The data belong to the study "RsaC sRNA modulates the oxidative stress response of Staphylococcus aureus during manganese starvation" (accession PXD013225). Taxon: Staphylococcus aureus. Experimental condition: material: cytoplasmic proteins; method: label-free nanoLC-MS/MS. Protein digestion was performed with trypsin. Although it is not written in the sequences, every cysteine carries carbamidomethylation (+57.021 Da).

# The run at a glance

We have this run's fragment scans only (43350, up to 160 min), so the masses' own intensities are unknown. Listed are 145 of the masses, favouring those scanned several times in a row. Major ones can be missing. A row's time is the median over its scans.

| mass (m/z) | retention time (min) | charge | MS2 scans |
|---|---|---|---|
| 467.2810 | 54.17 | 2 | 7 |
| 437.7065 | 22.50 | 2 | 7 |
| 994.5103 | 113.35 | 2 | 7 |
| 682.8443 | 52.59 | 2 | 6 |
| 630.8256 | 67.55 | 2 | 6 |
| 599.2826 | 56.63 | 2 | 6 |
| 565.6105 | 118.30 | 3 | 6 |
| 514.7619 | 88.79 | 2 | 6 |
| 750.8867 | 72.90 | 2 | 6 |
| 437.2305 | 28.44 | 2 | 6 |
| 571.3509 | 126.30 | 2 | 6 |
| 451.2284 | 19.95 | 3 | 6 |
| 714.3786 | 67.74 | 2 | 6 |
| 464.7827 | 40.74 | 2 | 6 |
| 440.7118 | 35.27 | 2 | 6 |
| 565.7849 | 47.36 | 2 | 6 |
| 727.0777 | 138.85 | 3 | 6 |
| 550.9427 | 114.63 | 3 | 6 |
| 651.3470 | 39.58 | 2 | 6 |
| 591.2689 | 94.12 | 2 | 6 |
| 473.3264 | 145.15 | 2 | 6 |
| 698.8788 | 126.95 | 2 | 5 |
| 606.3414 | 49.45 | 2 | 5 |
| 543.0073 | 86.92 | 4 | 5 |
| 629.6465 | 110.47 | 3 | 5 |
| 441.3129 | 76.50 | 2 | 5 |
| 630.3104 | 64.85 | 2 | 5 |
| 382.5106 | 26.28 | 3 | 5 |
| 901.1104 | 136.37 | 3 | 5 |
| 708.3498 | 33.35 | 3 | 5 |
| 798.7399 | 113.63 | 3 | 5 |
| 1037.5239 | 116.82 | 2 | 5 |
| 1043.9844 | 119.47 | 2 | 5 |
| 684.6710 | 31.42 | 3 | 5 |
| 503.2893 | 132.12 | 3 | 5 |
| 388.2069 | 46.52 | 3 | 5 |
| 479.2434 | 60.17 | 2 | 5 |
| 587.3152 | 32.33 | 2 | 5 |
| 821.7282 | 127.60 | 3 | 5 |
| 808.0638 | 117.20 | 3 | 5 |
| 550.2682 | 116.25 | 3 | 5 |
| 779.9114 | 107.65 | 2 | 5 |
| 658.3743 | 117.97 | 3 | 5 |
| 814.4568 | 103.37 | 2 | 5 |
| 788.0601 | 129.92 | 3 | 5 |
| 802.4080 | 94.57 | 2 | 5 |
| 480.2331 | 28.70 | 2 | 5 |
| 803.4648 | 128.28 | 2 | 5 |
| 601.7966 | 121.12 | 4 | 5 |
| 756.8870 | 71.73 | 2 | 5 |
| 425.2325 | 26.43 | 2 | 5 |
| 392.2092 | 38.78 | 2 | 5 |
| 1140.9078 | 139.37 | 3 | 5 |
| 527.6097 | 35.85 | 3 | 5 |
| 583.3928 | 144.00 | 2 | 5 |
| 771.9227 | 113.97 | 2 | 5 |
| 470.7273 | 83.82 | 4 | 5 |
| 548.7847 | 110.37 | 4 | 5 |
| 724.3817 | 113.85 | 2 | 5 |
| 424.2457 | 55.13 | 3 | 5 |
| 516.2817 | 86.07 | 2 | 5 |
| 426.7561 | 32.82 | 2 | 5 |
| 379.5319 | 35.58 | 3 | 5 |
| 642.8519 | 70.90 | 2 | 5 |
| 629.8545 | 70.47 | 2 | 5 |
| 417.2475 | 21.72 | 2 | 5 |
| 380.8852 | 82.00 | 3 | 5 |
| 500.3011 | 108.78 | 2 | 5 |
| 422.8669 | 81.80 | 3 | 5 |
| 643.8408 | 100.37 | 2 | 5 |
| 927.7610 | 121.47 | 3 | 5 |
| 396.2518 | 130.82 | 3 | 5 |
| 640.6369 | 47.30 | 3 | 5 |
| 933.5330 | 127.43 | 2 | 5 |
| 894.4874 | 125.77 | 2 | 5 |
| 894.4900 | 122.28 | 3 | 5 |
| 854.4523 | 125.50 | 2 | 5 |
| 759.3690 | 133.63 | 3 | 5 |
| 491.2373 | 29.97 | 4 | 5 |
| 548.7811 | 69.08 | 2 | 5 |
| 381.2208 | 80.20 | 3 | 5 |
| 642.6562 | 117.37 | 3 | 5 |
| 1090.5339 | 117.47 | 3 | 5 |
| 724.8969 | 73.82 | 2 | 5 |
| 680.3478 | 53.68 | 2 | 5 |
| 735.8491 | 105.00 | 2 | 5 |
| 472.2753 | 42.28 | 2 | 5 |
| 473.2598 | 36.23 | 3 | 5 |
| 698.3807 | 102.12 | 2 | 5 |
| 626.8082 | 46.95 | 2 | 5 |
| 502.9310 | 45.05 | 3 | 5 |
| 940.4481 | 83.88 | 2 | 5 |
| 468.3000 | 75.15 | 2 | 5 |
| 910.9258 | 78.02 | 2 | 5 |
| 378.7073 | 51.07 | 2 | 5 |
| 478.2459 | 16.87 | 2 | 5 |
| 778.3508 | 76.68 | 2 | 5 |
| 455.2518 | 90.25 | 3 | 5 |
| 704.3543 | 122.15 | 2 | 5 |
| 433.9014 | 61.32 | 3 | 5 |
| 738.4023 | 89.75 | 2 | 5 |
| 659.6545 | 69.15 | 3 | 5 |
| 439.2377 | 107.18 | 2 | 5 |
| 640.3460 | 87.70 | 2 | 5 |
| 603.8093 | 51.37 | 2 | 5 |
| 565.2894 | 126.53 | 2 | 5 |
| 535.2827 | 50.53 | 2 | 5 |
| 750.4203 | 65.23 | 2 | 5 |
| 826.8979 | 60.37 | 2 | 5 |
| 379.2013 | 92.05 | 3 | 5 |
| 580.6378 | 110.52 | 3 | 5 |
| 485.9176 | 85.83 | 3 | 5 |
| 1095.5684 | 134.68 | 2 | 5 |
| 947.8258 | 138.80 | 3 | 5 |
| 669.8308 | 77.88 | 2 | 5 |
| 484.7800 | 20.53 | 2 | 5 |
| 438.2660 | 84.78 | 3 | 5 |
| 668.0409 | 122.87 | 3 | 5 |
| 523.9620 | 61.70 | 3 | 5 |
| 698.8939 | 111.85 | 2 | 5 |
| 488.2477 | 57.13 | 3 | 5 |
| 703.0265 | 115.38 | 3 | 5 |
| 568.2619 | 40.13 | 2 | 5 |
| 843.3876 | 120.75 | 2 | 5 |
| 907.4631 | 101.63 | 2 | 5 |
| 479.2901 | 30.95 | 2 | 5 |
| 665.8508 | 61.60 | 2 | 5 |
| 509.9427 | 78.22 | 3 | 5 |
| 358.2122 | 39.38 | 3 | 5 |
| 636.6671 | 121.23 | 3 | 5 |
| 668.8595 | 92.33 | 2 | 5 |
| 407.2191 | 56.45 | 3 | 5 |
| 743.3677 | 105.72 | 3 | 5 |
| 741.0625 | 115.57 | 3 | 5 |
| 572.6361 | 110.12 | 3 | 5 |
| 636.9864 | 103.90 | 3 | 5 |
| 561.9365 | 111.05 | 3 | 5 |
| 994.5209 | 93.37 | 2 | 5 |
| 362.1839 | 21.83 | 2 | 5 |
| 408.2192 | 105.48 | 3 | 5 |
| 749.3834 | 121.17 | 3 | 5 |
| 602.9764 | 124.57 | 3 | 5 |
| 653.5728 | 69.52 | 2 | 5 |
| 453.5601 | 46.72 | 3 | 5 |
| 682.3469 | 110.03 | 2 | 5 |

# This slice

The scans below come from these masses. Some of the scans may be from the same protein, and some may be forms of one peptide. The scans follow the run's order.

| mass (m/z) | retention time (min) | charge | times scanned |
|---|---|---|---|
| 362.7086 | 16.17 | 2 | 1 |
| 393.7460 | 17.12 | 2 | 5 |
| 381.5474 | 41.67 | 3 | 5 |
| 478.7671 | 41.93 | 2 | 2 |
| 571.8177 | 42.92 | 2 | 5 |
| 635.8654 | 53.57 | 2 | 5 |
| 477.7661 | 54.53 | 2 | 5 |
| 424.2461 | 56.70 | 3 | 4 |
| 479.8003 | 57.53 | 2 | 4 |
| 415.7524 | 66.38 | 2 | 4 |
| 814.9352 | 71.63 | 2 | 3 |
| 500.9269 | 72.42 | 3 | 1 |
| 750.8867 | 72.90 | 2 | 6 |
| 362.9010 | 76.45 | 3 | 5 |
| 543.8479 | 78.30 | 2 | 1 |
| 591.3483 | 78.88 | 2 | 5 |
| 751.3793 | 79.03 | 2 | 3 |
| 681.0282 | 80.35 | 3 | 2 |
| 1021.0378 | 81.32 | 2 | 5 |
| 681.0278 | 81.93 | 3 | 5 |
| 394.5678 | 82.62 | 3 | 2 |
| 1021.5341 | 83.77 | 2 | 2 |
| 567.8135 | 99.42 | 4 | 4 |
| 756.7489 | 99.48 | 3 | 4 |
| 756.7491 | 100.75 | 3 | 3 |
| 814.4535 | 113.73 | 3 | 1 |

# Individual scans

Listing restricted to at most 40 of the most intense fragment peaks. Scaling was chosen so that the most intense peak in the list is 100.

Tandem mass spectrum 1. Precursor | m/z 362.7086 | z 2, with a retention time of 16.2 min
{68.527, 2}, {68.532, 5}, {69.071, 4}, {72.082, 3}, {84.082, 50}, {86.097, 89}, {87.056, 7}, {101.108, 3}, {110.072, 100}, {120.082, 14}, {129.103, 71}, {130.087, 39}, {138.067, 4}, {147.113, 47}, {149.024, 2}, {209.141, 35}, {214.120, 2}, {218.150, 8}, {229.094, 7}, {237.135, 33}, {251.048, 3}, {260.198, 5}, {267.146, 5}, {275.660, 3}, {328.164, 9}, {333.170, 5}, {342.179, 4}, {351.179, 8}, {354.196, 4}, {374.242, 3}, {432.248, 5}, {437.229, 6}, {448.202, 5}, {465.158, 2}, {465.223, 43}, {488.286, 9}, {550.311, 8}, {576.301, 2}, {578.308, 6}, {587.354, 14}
Sequence: no reliable match

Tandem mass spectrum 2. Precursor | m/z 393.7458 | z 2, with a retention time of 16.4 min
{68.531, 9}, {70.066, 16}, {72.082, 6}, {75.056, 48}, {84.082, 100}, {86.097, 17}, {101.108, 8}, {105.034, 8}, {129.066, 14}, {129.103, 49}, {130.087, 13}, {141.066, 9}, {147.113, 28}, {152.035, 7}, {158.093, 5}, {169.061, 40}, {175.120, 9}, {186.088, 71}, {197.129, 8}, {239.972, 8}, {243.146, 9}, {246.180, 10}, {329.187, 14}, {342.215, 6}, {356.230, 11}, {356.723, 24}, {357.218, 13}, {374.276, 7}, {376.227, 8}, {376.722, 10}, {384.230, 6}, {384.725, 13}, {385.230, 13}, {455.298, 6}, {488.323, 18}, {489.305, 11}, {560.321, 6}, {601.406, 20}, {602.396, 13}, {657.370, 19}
Sequence: GQINKVK (confident)
Annotation:
72.082,imm(V)
84.082,imm(K-NH3)
86.097,imm(L/I)
101.108,imm(K)
129.103,y1-H2O
130.087,y1-NH3
147.113,y1
158.093,a2
169.061,b2-NH3
186.088,b2
246.180,y2
342.215,int. NKV
356.230,int. INK
356.723,y6-NH3²⁺
374.276,y3
385.230,prec-NH3²⁺
455.298,int. INKV
488.323,y4
601.406,y5

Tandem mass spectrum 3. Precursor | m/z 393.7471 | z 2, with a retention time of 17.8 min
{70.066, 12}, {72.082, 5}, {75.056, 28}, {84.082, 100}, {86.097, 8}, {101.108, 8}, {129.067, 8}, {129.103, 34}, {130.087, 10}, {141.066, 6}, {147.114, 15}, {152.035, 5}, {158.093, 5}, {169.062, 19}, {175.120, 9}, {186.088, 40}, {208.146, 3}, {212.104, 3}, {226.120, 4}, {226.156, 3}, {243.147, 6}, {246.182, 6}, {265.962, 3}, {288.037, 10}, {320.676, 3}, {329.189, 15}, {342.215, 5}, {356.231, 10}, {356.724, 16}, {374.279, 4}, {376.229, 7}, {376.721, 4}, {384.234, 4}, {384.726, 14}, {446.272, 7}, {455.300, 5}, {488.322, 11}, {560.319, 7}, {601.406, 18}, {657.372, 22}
Same precursor as scan 2. Recurring here: that scan's b2, y1, y2, y3, y4 and y5.
Sequence: GQINKVK (confident)
Annotation:
72.082,imm(V)
84.082,imm(K-NH3)
86.097,imm(L/I)
101.108,imm(K)
129.103,y1-H2O
130.087,y1-NH3
147.114,y1
158.093,a2
169.062,b2-NH3
186.088,b2
246.182,y2
342.215,int. NKV
356.231,int. INK
356.724,y6-NH3²⁺
374.279,y3
455.300,int. INKV
488.322,y4
601.406,y5

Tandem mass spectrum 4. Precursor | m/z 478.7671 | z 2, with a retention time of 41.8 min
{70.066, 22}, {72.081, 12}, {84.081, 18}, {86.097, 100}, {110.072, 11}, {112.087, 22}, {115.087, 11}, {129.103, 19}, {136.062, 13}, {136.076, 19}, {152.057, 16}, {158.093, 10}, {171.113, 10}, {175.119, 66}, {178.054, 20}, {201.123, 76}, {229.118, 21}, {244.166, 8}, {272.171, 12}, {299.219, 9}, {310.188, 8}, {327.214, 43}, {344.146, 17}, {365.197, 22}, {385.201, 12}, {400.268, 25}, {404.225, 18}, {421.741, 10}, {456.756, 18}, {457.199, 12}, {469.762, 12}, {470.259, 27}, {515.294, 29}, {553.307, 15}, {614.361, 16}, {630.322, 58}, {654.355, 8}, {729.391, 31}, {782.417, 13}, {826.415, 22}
Sequence: IGRPETQR (fairly confident)
Annotation:
70.066,imm(P)
86.097,imm(L/I)
112.087,imm(R-NH3)
158.093,y1-NH3
171.113,b2
175.119,y1
299.219,a3
310.188,b3-NH3
327.214,b3
385.201,y6-NH3²⁺
404.225,y3
469.762,prec-H2O²⁺
470.259,prec-NH3²⁺
553.307,b5
630.322,y5
654.355,b6
782.417,b7
826.415,y7-NH3

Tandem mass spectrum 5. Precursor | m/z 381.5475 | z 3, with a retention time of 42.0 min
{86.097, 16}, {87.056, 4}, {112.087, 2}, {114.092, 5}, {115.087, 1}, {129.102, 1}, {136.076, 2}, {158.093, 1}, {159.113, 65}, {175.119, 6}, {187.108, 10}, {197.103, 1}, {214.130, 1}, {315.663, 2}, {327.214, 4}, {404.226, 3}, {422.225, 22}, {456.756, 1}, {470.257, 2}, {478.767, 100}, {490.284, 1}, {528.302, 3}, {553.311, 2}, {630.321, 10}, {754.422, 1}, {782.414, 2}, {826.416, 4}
Against scan 4, this peptide measures about 186.10 Da heavier. Shared peaks include that scan's y1, y3 and y5.
Sequence: SVIGRPETQR (confident)
Annotation:
86.097,imm(L/I)
112.087,imm(R-NH3)
158.093,y1-NH3
159.113,a2
175.119,y1
187.108,b2
214.130,int. GR
315.663,y5²⁺
327.214,int. IGR
404.226,y3
422.225,y7²⁺
470.257,y8-NH3²⁺
478.767,y8²⁺
528.302,y9²⁺
630.321,y5
826.416,y7-NH3

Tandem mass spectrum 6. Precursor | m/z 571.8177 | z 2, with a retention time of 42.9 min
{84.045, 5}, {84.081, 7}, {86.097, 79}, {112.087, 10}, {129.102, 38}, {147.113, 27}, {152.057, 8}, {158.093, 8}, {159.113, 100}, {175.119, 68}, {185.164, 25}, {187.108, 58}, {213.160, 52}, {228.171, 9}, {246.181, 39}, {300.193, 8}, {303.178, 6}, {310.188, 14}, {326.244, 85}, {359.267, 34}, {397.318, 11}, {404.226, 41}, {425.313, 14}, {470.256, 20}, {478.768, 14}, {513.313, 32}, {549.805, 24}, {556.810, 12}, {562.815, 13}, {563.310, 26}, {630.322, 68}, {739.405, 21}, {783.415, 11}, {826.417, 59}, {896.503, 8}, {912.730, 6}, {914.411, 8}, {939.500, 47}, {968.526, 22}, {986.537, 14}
Same neutral mass as scan 5, at another charge. Shared peaks include that scan's b2, y1, y3, y5 and y8²⁺.
Sequence: SVIGRPETQR (confident)
Annotation:
84.045,imm(E-H2O)
86.097,imm(L/I)
112.087,imm(R-NH3)
158.093,y1-NH3
159.113,a2
175.119,y1
185.164,int. VI-CO
187.108,b2
213.160,int. VI
300.193,b3
303.178,y2
404.226,y3
470.256,y8-NH3²⁺
478.768,y8²⁺
513.313,b5
562.815,prec-H2O²⁺
563.310,prec-NH3²⁺
630.322,y5
739.405,b7
826.417,y7-NH3
939.500,y8-NH3
968.526,b9

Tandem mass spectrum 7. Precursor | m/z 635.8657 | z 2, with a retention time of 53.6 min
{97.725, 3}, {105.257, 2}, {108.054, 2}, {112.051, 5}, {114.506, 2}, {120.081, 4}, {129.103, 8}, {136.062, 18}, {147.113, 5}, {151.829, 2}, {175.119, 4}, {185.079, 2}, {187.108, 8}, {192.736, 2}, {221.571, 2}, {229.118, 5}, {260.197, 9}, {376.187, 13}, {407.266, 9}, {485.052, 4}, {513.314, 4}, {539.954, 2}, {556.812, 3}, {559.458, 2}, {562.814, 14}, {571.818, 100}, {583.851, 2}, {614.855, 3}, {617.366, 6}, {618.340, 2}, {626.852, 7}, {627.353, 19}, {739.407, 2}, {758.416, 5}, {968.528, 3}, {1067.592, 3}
Compared with scan 6, the neutral mass is about 128.10 Da heavier. Recurring here: scan 6's b2, b5, b7 and b9. Moved by the same mass: scan 6's y5 to 758.416 (y6 here).
Sequence: SVIGRPETQRK (confident)
Annotation:
129.103,y1-H2O
147.113,y1
187.108,b2
513.314,b5
562.814,b10²⁺
627.353,prec-NH3²⁺
739.407,b7
758.416,y6
968.528,b9
1067.592,y9-NH3

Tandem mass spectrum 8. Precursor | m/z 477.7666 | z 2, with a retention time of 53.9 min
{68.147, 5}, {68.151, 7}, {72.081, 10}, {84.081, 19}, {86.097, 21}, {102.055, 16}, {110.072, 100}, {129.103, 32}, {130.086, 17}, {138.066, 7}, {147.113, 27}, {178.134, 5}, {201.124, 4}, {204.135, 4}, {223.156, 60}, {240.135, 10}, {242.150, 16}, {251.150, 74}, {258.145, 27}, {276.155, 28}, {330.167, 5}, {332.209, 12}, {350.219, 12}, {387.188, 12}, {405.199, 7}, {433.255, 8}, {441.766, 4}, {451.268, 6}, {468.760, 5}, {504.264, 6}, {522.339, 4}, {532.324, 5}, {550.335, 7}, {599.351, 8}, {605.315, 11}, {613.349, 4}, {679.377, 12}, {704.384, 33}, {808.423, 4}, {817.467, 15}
Sequence: HLVTVEEK (confident)
Annotation:
72.081,imm(V)
84.081,imm(K-NH3)
86.097,imm(L/I)
102.055,imm(E)
110.072,imm(H)
129.103,y1-H2O
130.086,y1-NH3
147.113,y1
201.124,int. VT
223.156,a2
251.150,b2
258.145,y2-H2O
276.155,y2
330.167,int. TVE
332.209,b3-H2O
350.219,b3
387.188,y3-H2O
405.199,y3
433.255,b4-H2O
451.268,b4
468.760,prec-H2O²⁺
504.264,y4
522.339,a5
532.324,b5-H2O
550.335,b5
605.315,y5
679.377,b6
704.384,y6
808.423,b7
817.467,y7

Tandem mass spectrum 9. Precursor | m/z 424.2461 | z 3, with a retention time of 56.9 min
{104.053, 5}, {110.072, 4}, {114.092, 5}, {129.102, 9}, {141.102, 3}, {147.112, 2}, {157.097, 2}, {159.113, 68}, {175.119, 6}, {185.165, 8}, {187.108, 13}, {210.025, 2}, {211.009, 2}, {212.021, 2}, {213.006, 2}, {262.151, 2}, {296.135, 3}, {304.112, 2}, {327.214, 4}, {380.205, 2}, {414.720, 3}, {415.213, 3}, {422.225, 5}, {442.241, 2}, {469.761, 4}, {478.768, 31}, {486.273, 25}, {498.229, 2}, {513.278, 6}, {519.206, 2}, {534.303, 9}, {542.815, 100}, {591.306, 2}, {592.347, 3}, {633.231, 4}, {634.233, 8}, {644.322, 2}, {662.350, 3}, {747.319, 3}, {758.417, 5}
Same neutral mass as scan 7, at another charge, but 3 min later. Recurring here: that scan's b2, y1 and y6.
Sequence: SVIGRPETQRK (confident)
Annotation:
129.102,y1-H2O
147.112,y1
159.113,a2
187.108,b2
327.214,int. IGR
486.273,y8²⁺
534.303,y9-NH3²⁺
542.815,y9²⁺
592.347,y10²⁺
758.417,y6
Probable second peptide in the scan: GTHSELMASHAK (3+), giving b3 296.135, y4 442.241, y5 513.278, y6 644.322

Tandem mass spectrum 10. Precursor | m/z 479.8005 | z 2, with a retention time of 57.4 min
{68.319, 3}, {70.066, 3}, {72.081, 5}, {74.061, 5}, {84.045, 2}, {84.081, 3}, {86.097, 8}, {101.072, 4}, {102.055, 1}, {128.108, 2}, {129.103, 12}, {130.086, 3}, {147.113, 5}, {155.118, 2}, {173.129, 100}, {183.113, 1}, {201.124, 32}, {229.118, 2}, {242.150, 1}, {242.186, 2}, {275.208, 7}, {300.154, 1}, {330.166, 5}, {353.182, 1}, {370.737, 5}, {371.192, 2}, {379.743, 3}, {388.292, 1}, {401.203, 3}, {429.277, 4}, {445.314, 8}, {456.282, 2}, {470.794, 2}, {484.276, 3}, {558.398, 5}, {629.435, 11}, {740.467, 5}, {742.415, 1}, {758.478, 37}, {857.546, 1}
Sequence: TVEALGLKK (confident)
Annotation:
72.081,imm(V)
74.061,a1
84.045,imm(E-H2O)
84.081,imm(K-NH3)
86.097,imm(L/I)
102.055,imm(E)
129.103,y1-H2O
130.086,y1-NH3
147.113,y1
173.129,a2
183.113,b2-H2O
201.124,b2
229.118,int. VE
242.150,int. ALG
242.186,int. LK
275.208,y2
300.154,int. VEA
330.166,b3
370.737,y7-H2O²⁺
371.192,int. EALG
379.743,y7²⁺
388.292,y3
401.203,b4
429.277,y8²⁺
445.314,y4
470.794,prec-H2O²⁺
558.398,y5
629.435,y6
740.467,y7-H2O
758.478,y7
857.546,y8

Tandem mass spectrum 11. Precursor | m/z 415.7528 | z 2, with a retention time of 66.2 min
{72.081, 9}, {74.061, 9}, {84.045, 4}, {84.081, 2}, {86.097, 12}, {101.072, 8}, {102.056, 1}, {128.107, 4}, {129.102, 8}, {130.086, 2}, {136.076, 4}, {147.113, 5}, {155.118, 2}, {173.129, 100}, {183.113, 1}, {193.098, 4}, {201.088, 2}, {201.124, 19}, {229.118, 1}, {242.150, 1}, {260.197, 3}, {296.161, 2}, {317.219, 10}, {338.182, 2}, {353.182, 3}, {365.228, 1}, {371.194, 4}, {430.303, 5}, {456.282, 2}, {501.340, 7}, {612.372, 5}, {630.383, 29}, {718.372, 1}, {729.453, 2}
Compared with scan 10, the neutral mass is about 128.10 Da lighter. Shared peaks include that scan's b2 and y1. Shifted by that mass: that scan's y3 to 260.197 (y2 here), y4 to 317.219 (y3 here), y5 to 430.303 (y4 here), y6 to 501.340 (y5 here), y7 to 630.383 (y6 here).
Sequence: TVEALGLK (confident)
Annotation:
72.081,imm(V)
74.061,a1
84.045,imm(E-H2O)
84.081,imm(K-NH3)
86.097,imm(L/I)
102.056,imm(E)
129.102,y1-H2O
130.086,y1-NH3
147.113,y1
173.129,a2
183.113,b2-H2O
201.088,int. EA
201.124,b2
229.118,int. VE
242.150,int. ALG
260.197,y2
317.219,y3
365.228,y7²⁺
371.194,int. EALG
430.303,y4
501.340,y5
612.372,y6-H2O
630.383,y6
729.453,y7

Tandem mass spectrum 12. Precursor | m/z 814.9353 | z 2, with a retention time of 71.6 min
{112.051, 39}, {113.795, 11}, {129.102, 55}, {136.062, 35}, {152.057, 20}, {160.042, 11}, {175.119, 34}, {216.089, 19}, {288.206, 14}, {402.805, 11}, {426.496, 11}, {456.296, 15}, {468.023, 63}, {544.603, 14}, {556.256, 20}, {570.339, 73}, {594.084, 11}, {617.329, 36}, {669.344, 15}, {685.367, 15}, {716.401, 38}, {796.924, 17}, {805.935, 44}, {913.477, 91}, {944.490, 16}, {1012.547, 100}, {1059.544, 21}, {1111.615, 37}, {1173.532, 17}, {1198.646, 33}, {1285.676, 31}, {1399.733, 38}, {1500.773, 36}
Sequence: KTNSSVVVEDNPAIR (confident)
Annotation:
175.119,y1
288.206,y2
456.296,y4
570.339,y5
617.329,b6
685.367,y6
716.401,b7
805.935,prec-H2O²⁺
913.477,y8
1012.547,y9
1059.544,b10
1111.615,y10
1198.646,y11
1285.676,y12
1399.733,y13
1500.773,y14

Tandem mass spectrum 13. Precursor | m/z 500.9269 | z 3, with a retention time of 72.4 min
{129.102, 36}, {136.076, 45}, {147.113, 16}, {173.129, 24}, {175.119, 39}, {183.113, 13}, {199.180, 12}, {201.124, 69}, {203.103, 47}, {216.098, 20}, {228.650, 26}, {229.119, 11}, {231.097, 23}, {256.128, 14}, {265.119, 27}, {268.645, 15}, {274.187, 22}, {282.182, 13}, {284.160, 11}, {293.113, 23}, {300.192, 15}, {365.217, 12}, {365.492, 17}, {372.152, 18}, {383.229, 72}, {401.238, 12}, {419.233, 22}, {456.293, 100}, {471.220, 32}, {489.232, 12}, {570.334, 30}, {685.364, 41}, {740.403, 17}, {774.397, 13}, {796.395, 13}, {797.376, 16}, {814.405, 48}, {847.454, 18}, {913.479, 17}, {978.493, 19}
Compared with scan 12, the neutral mass is about 128.10 Da lighter. Recurring here: that scan's y1, y4, y5, y6 and y8. Shifted by that mass: scan 12's b6 to 489.232 (b5 here).
Sequence: TNSSVVVEDNPAIR (confident)
Annotation:
175.119,y1
216.098,b2
228.650,y4²⁺
282.182,int. PAI
372.152,b4-H2O
456.293,y4
471.220,b5-H2O
489.232,b5
570.334,y5
685.364,y6
796.395,y7-H2O
797.376,y7-NH3
814.405,y7
913.479,y8

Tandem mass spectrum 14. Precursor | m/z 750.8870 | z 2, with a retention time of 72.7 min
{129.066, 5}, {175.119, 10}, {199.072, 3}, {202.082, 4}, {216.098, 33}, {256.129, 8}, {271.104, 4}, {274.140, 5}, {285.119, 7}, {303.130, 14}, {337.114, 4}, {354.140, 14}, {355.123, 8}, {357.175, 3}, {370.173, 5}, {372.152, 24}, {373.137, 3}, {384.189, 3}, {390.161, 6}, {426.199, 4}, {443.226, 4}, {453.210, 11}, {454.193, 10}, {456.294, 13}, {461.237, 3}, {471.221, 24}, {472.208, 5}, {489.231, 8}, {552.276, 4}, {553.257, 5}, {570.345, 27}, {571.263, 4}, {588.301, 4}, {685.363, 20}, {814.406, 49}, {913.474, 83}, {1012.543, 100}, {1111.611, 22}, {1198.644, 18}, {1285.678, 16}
Same neutral mass as scan 13, at another charge and at about the same time. The peaks in common include that scan's b2, b5, y1, y4, y6, y7 and y8.
Sequence: TNSSVVVEDNPAIR (confident)
Annotation:
175.119,y1
199.072,b2-NH3
202.082,int. NS
216.098,b2
256.129,int. SSV-H2O
274.140,int. SSV
285.119,b3-H2O
303.130,b3
372.152,b4-H2O
373.137,b4-NH3
390.161,b4
456.294,y4
461.237,a5
471.221,b5-H2O
472.208,b5-NH3
489.231,b5
588.301,b6
685.363,y6
814.406,y7
913.474,y8
1012.543,y9
1111.611,y10
1198.644,y11
1285.678,y12

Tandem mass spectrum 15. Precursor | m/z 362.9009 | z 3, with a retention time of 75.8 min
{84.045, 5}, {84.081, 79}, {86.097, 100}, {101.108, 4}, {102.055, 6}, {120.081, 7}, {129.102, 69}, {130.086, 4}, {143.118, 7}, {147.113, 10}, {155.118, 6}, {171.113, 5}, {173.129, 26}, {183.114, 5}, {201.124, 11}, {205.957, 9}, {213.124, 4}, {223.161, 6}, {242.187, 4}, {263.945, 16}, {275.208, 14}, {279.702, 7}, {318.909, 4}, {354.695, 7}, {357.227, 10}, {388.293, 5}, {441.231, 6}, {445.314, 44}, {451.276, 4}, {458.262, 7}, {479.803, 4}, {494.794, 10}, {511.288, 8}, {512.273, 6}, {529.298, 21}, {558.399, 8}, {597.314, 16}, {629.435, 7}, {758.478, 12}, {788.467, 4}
Against scan 10, the neutral mass is about 128.09 Da heavier. Recurring here: scan 10's y1, y2, y3, y4, y5, y6 and y7. Moved by the same mass: scan 10's b3 to 458.262 (b4 here), b4 to 529.298 (b5 here).
Sequence: KTVEALGLKK (confident)
Annotation:
84.045,imm(E-H2O)
84.081,imm(K-NH3)
86.097,imm(L/I)
101.108,a1
102.055,imm(E)
129.102,y1-H2O
130.086,y1-NH3
143.118,int. LG-CO
147.113,y1
171.113,int. LG
173.129,int. TV-CO
183.114,int. TV-H2O
201.124,int. TV
213.124,b2-NH3
223.161,y4²⁺
242.187,int. LK
275.208,y2
279.702,y5²⁺
357.227,prec-NH3³⁺
388.293,y3
441.231,b4-NH3
445.314,y4
458.262,b4
479.803,y9²⁺
511.288,b5-H2O
512.273,b5-NH3
529.298,b5
558.399,y5
629.435,y6
758.478,y7

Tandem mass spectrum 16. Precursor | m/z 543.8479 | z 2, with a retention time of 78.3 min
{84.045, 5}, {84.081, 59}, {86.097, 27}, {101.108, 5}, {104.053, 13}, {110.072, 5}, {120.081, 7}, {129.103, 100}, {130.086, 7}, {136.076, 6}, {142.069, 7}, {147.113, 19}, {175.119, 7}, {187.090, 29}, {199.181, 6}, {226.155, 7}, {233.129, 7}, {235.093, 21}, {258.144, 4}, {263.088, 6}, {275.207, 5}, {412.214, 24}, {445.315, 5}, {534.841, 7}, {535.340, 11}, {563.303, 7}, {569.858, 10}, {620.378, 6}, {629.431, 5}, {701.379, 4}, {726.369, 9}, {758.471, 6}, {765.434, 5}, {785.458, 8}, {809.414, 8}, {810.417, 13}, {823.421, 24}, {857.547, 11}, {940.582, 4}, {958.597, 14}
The same neutral mass as scan 15, in a different charge state, but 3 min later. The peaks in common include scan 15's y1, y2, y4, y6 and y7.
Sequence: KTVEALGLKK (confident)
Annotation:
84.045,imm(E-H2O)
84.081,imm(K-NH3)
86.097,imm(L/I)
101.108,a1
129.103,y1-H2O
130.086,y1-NH3
147.113,y1
275.207,y2
445.315,y4
534.841,prec-H2O²⁺
535.340,prec-NH3²⁺
629.431,y6
758.471,y7
857.547,y8
940.582,b9
958.597,y9

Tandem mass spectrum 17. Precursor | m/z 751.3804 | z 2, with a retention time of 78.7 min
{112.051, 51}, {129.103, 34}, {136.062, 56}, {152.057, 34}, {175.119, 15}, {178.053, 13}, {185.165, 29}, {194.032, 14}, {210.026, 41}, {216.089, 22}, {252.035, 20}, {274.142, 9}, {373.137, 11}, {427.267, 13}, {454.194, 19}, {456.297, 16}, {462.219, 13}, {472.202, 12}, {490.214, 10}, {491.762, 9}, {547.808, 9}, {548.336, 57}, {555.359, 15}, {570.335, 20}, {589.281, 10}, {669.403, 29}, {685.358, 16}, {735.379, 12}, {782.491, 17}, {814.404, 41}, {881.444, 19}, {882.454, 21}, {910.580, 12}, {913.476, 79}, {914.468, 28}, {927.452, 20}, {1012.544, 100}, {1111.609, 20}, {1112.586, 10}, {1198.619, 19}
Relative to scan 14, the neutral mass is about 0.99 Da heavier. Shared peaks include scan 14's y1, y4, y6, y7, y8, y9, y10 and y11. Moved by the same mass: scan 14's b5 to 490.214, b6 to 589.281.
Sequence: TN(deam)SSVVVEDNPAIR (confident)
Annotation:
175.119,y1
274.142,int. SSV
373.137,b4-H2O
456.297,y4
462.219,a5
472.202,b5-H2O
490.214,b5
570.335,y5
589.281,b6
685.358,y6
814.404,y7
913.476,y8
1012.544,y9
1111.609,y10
1198.619,y11

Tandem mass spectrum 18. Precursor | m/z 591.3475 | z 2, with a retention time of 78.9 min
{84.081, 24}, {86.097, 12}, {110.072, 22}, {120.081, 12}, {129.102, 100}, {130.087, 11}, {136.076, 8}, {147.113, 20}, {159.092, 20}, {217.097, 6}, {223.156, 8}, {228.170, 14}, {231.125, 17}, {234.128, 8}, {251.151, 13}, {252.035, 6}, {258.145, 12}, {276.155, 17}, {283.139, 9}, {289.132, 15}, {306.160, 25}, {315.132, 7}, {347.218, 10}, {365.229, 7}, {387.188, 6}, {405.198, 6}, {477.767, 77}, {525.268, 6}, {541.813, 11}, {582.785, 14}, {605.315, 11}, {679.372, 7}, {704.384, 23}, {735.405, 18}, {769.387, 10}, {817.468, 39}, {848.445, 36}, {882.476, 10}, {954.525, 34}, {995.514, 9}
Relative to scan 8, the neutral mass is about 227.16 Da heavier. Recurring here: scan 8's y1, y2, y3, y5, y6 and y7.
Sequence: VKHLVTVEEK (confident)
Annotation:
84.081,imm(K-NH3)
86.097,imm(L/I)
110.072,imm(H)
129.102,y1-H2O
130.087,y1-NH3
147.113,y1
223.156,int. HL-CO
228.170,b2
251.151,int. HL
258.145,y2-H2O
276.155,y2
347.218,b3-H2O
365.229,b3
387.188,y3-H2O
405.198,y3
477.767,y8²⁺
541.813,y9²⁺
605.315,y5
704.384,y6
817.468,y7
954.525,y8

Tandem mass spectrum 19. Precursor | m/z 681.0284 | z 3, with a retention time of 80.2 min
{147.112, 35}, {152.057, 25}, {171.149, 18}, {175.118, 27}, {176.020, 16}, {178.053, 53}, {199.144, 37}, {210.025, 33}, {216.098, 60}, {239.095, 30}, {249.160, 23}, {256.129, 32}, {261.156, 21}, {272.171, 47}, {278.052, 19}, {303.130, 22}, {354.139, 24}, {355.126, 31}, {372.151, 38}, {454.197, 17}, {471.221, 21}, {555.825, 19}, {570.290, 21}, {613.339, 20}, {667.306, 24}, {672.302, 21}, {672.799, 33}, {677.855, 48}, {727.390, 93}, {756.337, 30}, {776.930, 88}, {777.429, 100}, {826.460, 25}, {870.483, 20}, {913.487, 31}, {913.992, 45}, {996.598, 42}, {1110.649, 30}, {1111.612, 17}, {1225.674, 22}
Compared with scan 14, this peptide measures about 540.30 Da heavier. The peaks in common include scan 14's b2 and b3. Moved by the same mass: that scan's y4 to 996.598 (y9 here), y6 to 1225.674 (y11 here).
Sequence: TNSSVVVEDNPAIRGQINK (confident)
Annotation:
147.112,y1
171.149,int. VV-CO
199.144,int. VV
216.098,b2
261.156,y2
303.130,b3
372.151,b4-H2O
471.221,b5-H2O
555.825,y10²⁺
570.290,b6-H2O
613.339,y11²⁺
677.855,y12²⁺
727.390,y13²⁺
776.930,y14²⁺
777.429,y14²⁺ isotope
826.460,y15²⁺
913.487,y17²⁺
913.992,y17²⁺ isotope
996.598,y9
1110.649,y10
1225.674,y11

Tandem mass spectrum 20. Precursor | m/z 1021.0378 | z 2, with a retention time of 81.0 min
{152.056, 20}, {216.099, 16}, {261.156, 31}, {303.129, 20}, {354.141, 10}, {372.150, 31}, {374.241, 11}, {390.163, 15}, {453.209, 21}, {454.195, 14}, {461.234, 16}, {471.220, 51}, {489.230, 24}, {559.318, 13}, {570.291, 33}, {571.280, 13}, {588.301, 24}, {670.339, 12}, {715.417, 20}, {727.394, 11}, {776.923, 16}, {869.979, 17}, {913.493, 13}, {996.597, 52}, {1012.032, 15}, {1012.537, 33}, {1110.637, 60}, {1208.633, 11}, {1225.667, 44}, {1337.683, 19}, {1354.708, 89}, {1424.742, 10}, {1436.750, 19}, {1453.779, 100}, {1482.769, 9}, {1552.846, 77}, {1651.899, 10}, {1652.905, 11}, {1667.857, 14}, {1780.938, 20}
Same neutral mass as scan 19, in a different charge state. Shared peaks include scan 19's b3, y2, y9, y10, y11, y13²⁺, y14²⁺ and y17²⁺.
Sequence: TNSSVVVEDNPAIRGQINK (confident)
Annotation:
216.099,b2
261.156,y2
303.129,b3
372.150,b4-H2O
374.241,y3
390.163,b4
461.234,a5
471.220,b5-H2O
489.230,b5
559.318,y5
570.291,b6-H2O
588.301,b6
670.339,b7-NH3
715.417,y6
727.394,y13²⁺
776.923,y14²⁺
869.979,y16²⁺
913.493,y17²⁺
996.597,y9
1012.032,prec-H2O²⁺
1012.537,prec-H2O²⁺ isotope
1110.637,y10
1208.633,y11-NH3
1225.667,y11
1337.683,y12-NH3
1354.708,y12
1436.750,y13-NH3
1453.779,y13
1482.769,b14
1552.846,y14
1780.938,b17

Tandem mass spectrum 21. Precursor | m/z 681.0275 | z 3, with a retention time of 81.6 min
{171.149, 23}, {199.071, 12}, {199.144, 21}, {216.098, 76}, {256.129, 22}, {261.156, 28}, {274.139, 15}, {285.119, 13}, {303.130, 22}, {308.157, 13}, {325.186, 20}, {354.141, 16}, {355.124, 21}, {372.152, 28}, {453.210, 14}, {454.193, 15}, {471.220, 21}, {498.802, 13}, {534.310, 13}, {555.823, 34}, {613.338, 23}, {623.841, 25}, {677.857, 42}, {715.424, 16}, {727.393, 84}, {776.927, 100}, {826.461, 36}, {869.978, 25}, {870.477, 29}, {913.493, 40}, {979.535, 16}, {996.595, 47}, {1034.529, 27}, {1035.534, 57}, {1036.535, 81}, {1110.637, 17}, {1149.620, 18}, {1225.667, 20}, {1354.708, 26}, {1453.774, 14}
Same neutral mass as scan 20, at another charge. Shared peaks include that scan's y10, y11, y12, y13, y13²⁺, y14²⁺, y16²⁺ and y17²⁺.
Sequence: TNSSVVVEDNPAIRGQINK (confident)
Annotation:
171.149,int. VV-CO
199.071,b2-NH3
199.144,int. VV
216.098,b2
256.129,int. SSV-H2O
261.156,y2
274.139,int. SSV
285.119,b3-H2O
303.130,b3
372.152,b4-H2O
471.220,b5-H2O
498.802,y9²⁺
555.823,y10²⁺
613.338,y11²⁺
677.857,y12²⁺
715.424,y6
727.393,y13²⁺
776.927,y14²⁺
826.461,y15²⁺
869.978,y16²⁺
870.477,y16²⁺ isotope
913.493,y17²⁺
996.595,y9
1110.637,y10
1225.667,y11
1354.708,y12
1453.774,y13

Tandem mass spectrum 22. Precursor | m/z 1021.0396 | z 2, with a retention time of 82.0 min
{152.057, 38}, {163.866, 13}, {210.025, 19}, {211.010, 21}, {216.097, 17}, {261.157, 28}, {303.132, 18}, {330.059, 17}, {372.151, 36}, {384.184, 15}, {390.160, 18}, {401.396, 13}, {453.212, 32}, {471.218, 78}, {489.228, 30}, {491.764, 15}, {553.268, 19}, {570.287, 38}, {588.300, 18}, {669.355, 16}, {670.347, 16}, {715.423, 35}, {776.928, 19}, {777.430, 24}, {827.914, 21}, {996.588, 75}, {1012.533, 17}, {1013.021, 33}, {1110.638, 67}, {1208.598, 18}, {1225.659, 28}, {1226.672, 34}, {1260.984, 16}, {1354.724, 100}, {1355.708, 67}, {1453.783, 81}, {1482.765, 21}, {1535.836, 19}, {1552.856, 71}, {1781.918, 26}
Same neutral mass as scan 19, at another charge, but 2 min later. The peaks in common include scan 19's b2, b3, y2, y9, y10, y11 and y14²⁺.
Sequence: TNSSVVVEDNPAIRGQINK (confident)
Annotation:
216.097,b2
261.157,y2
303.132,b3
372.151,b4-H2O
390.160,b4
471.218,b5-H2O
489.228,b5
570.287,b6-H2O
588.300,b6
669.355,b7-H2O
670.347,b7-NH3
715.423,y6
776.928,y14²⁺
777.430,y14²⁺ isotope
996.588,y9
1012.533,prec-NH3²⁺
1110.638,y10
1225.659,y11
1226.672,y11 isotope
1354.724,y12
1453.783,y13
1482.765,b14
1535.836,y14-NH3
1552.856,y14

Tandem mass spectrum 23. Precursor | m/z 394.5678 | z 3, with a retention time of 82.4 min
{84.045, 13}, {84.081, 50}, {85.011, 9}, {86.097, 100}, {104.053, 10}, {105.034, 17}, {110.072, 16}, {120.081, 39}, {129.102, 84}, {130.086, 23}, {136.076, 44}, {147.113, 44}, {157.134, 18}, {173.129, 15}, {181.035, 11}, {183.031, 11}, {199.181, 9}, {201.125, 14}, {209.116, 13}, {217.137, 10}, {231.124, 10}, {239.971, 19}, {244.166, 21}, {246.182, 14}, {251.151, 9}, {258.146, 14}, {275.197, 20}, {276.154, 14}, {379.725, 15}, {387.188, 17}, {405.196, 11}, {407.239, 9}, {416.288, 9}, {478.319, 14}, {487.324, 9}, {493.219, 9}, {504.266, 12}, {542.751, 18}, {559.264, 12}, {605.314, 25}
The same neutral mass as scan 18, at another charge, but 3 min later. Shared peaks include scan 18's y1, y2, y3 and y5.
Sequence: VKHLVTVEEK (confident)
Annotation:
84.045,imm(E-H2O)
84.081,imm(K-NH3)
86.097,imm(L/I)
110.072,imm(H)
129.102,y1-H2O
130.086,y1-NH3
147.113,y1
258.146,y2-H2O
276.154,y2
387.188,y3-H2O
405.196,y3
478.319,b4
504.266,y4
605.314,y5

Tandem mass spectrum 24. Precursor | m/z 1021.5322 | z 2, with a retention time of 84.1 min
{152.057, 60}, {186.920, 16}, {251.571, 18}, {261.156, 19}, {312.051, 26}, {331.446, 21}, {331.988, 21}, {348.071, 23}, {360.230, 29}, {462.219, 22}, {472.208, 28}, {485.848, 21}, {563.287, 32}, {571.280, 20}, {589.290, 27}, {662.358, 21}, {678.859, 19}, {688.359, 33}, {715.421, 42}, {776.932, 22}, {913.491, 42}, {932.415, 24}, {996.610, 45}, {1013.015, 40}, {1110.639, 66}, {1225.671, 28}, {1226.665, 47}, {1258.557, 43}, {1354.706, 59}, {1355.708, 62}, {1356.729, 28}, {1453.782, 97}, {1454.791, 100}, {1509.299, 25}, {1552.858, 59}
Against scan 22, the neutral mass is about 0.99 Da heavier. The peaks in common include that scan's y6, y9, y10, y11, y12, y13, y14 and y14²⁺. Moved by the same mass: that scan's b6 to 589.290.
Sequence: TN(deam)SSVVVEDNPAIRGQINK (confident)
Annotation:
261.156,y2
472.208,b5-H2O
571.280,b6-H2O
589.290,b6
688.359,b7
715.421,y6
776.932,y14²⁺
913.491,y17²⁺
932.415,b9
996.610,y9
1013.015,prec-NH3²⁺
1110.639,y10
1225.671,y11
1354.706,y12
1355.708,y12 isotope
1453.782,y13
1454.791,y13 isotope
1552.858,y14

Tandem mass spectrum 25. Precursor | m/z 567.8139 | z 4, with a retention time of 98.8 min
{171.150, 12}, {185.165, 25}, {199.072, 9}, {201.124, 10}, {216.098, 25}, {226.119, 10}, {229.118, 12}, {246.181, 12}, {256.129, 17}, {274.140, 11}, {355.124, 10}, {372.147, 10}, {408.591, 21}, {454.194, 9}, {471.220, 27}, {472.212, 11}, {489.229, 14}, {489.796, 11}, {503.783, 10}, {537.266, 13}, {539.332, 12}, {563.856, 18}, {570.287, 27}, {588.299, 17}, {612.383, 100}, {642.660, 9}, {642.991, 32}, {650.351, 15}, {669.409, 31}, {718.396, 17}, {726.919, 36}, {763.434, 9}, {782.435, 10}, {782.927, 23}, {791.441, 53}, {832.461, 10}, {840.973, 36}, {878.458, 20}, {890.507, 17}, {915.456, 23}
Compared with scan 22, the neutral mass is about 227.16 Da heavier. The peaks in common include scan 22's b2, b5 and b6. Shifted by that mass, divided by the ion's charge: scan 22's y14²⁺ to 890.507 (y16²⁺ here).
Sequence: TNSSVVVEDNPAIRGQINKVK (fairly confident)
Annotation:
199.072,b2-NH3
201.124,int. VE-CO
216.098,b2
229.118,int. VE
246.181,y2
256.129,int. SSV-H2O
274.140,int. SSV
372.147,b4-H2O
408.591,y11³⁺
471.220,b5-H2O
489.229,b5
563.856,y10²⁺
570.287,b6-H2O
588.299,b6
612.383,y11²⁺
669.409,y12²⁺
726.919,y13²⁺
782.435,y14-H2O²⁺
782.927,y14-NH3²⁺
791.441,y14²⁺
832.461,y15-NH3²⁺
840.973,y15²⁺
890.507,y16²⁺

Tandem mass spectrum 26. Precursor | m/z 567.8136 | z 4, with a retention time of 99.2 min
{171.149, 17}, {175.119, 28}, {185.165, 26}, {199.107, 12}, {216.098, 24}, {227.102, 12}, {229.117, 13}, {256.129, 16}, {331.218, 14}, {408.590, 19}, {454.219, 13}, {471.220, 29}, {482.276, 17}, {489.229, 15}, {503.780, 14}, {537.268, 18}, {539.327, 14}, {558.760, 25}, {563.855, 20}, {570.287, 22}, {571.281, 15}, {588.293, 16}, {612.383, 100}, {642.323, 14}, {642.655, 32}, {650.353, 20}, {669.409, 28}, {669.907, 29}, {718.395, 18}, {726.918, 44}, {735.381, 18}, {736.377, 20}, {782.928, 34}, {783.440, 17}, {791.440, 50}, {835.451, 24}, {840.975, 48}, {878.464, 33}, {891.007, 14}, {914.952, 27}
Same precursor as scan 25 and at about the same time. Shared peaks include scan 25's b6, y10²⁺, y11²⁺, y11³⁺, y12²⁺, y13²⁺, y14²⁺ and y15²⁺.
Sequence: TNSSVVVEDNPAIRGQINKVK (fairly confident)
Annotation:
216.098,b2
229.117,int. VE
408.590,y11³⁺
471.220,b5-H2O
489.229,b5
563.855,y10²⁺
570.287,b6-H2O
588.293,b6
612.383,y11²⁺
669.409,y12²⁺
669.907,y12²⁺ isotope
726.918,y13²⁺
782.928,y14-NH3²⁺
791.440,y14²⁺
840.975,y15²⁺

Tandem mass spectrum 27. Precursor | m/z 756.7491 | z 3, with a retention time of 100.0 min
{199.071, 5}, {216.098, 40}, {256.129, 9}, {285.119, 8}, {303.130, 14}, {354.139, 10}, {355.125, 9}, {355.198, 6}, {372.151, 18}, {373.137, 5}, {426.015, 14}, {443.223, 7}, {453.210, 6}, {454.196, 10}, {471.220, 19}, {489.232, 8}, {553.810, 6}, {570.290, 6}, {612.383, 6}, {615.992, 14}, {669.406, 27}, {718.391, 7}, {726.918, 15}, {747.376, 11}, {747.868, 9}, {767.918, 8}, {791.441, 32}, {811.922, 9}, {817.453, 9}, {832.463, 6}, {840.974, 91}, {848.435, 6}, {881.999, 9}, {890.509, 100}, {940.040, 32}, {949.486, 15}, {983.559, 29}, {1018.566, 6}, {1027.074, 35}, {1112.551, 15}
The same neutral mass as scan 26, at another charge. The peaks in common include that scan's b2, b5, y11²⁺, y12²⁺, y13²⁺, y14²⁺ and y15²⁺.
Sequence: TNSSVVVEDNPAIRGQINKVK (fairly confident)
Annotation:
199.071,b2-NH3
216.098,b2
285.119,b3-H2O
303.130,b3
372.151,b4-H2O
373.137,b4-NH3
471.220,b5-H2O
489.232,b5
570.290,b6-H2O
612.383,y11²⁺
669.406,y12²⁺
726.918,y13²⁺
791.441,y14²⁺
832.463,y15-NH3²⁺
840.974,y15²⁺
881.999,y16-NH3²⁺
890.509,y16²⁺
940.040,y17²⁺
983.559,y18²⁺
1018.566,y19-NH3²⁺
1027.074,y19²⁺

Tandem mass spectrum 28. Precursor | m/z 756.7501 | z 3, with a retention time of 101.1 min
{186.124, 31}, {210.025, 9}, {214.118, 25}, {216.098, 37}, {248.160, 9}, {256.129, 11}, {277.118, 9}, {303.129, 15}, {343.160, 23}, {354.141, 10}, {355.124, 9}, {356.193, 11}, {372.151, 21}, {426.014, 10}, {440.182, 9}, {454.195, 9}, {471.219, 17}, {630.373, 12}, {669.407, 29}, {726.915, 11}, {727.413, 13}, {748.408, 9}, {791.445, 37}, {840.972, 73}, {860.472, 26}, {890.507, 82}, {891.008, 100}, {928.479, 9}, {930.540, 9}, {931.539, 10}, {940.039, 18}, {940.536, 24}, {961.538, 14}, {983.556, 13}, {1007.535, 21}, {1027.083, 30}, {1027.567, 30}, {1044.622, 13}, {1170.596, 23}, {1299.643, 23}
Same neutral mass as scan 25, in a different charge state, but 2 min later. The peaks in common include that scan's b2, y12²⁺, y13²⁺, y14²⁺, y15²⁺ and y16²⁺.
Sequence: TNSSVVVEDNPAIRGQINKVK (fairly confident)
Annotation:
216.098,b2
303.129,b3
356.193,int. QIN
372.151,b4-H2O
471.219,b5-H2O
669.407,y12²⁺
726.915,y13²⁺
727.413,y13²⁺ isotope
791.445,y14²⁺
840.972,y15²⁺
890.507,y16²⁺
891.008,y16²⁺ isotope
931.539,y17-NH3²⁺
940.039,y17²⁺
940.536,y17²⁺ isotope
983.556,y18²⁺
1027.083,y19²⁺

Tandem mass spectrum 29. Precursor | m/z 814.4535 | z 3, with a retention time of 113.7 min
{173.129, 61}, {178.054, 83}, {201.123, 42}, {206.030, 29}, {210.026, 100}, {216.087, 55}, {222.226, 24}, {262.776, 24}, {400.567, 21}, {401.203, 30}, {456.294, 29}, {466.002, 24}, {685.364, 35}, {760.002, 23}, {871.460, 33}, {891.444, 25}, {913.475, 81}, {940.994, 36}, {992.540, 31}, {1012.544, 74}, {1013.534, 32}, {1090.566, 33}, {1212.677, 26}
Sequence: TVEALGLKKTNSSVVVEDNPAIR with an M+1 precursor (fairly confident)
Annotation:
173.129,a2
201.123,b2
401.203,b4
456.294,y4
685.364,y6
913.475,y8
1012.544,y9

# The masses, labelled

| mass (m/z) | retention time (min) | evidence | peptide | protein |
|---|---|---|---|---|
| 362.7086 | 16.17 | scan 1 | no label | - |
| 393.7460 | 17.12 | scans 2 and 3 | GQINKVK | rpmD |
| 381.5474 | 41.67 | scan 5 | SVIGRPETQR | rpmD |
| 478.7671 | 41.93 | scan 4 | IGRPETQR | rpmD |
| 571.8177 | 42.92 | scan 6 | SVIGRPETQR | rpmD |
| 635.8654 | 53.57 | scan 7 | SVIGRPETQRK | rpmD |
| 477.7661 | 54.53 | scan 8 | HLVTVEEK | rpmD |
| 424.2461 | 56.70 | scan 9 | SVIGRPETQRK | rpmD |
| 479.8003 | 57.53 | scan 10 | TVEALGLKK | rpmD |
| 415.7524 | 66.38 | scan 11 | TVEALGLK | rpmD |
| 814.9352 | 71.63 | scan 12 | KTNSSVVVEDNPAIR | rpmD |
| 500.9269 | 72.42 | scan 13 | TNSSVVVEDNPAIR | rpmD |
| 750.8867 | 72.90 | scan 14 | TNSSVVVEDNPAIR | rpmD |
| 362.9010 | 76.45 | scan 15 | KTVEALGLKK | rpmD |
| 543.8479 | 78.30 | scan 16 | KTVEALGLKK | rpmD |
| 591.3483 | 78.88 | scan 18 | VKHLVTVEEK | rpmD |
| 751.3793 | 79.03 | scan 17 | TN(deam)SSVVVEDNPAIR | rpmD |
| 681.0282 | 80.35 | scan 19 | TNSSVVVEDNPAIRGQINK | rpmD |
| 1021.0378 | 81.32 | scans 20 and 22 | TNSSVVVEDNPAIRGQINK | rpmD |
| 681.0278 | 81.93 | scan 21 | TNSSVVVEDNPAIRGQINK | rpmD |
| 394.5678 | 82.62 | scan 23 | VKHLVTVEEK | rpmD |
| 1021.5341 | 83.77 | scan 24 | TN(deam)SSVVVEDNPAIRGQINK | rpmD |
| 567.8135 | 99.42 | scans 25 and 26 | TNSSVVVEDNPAIRGQINKVK | rpmD |
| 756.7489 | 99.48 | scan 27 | TNSSVVVEDNPAIRGQINKVK | rpmD |
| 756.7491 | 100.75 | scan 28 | TNSSVVVEDNPAIRGQINKVK | rpmD |
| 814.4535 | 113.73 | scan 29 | TVEALGLKKTNSSVVVEDNPAIR with an M+1 precursor | rpmD |

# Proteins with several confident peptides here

- Scans 2, 3, 4, 5, 6, 7, 8, 9, 10, 11, 12, 13, 14, 15, 16, 17, 18, 19, 20, 21, 22, 23, 24, 25, 26, 27, 28 and 29: 14 peptides of Large ribosomal subunit protein uL30 (rpmD, P0A0F9). These scans cover residues 11-59 of its 59 residues.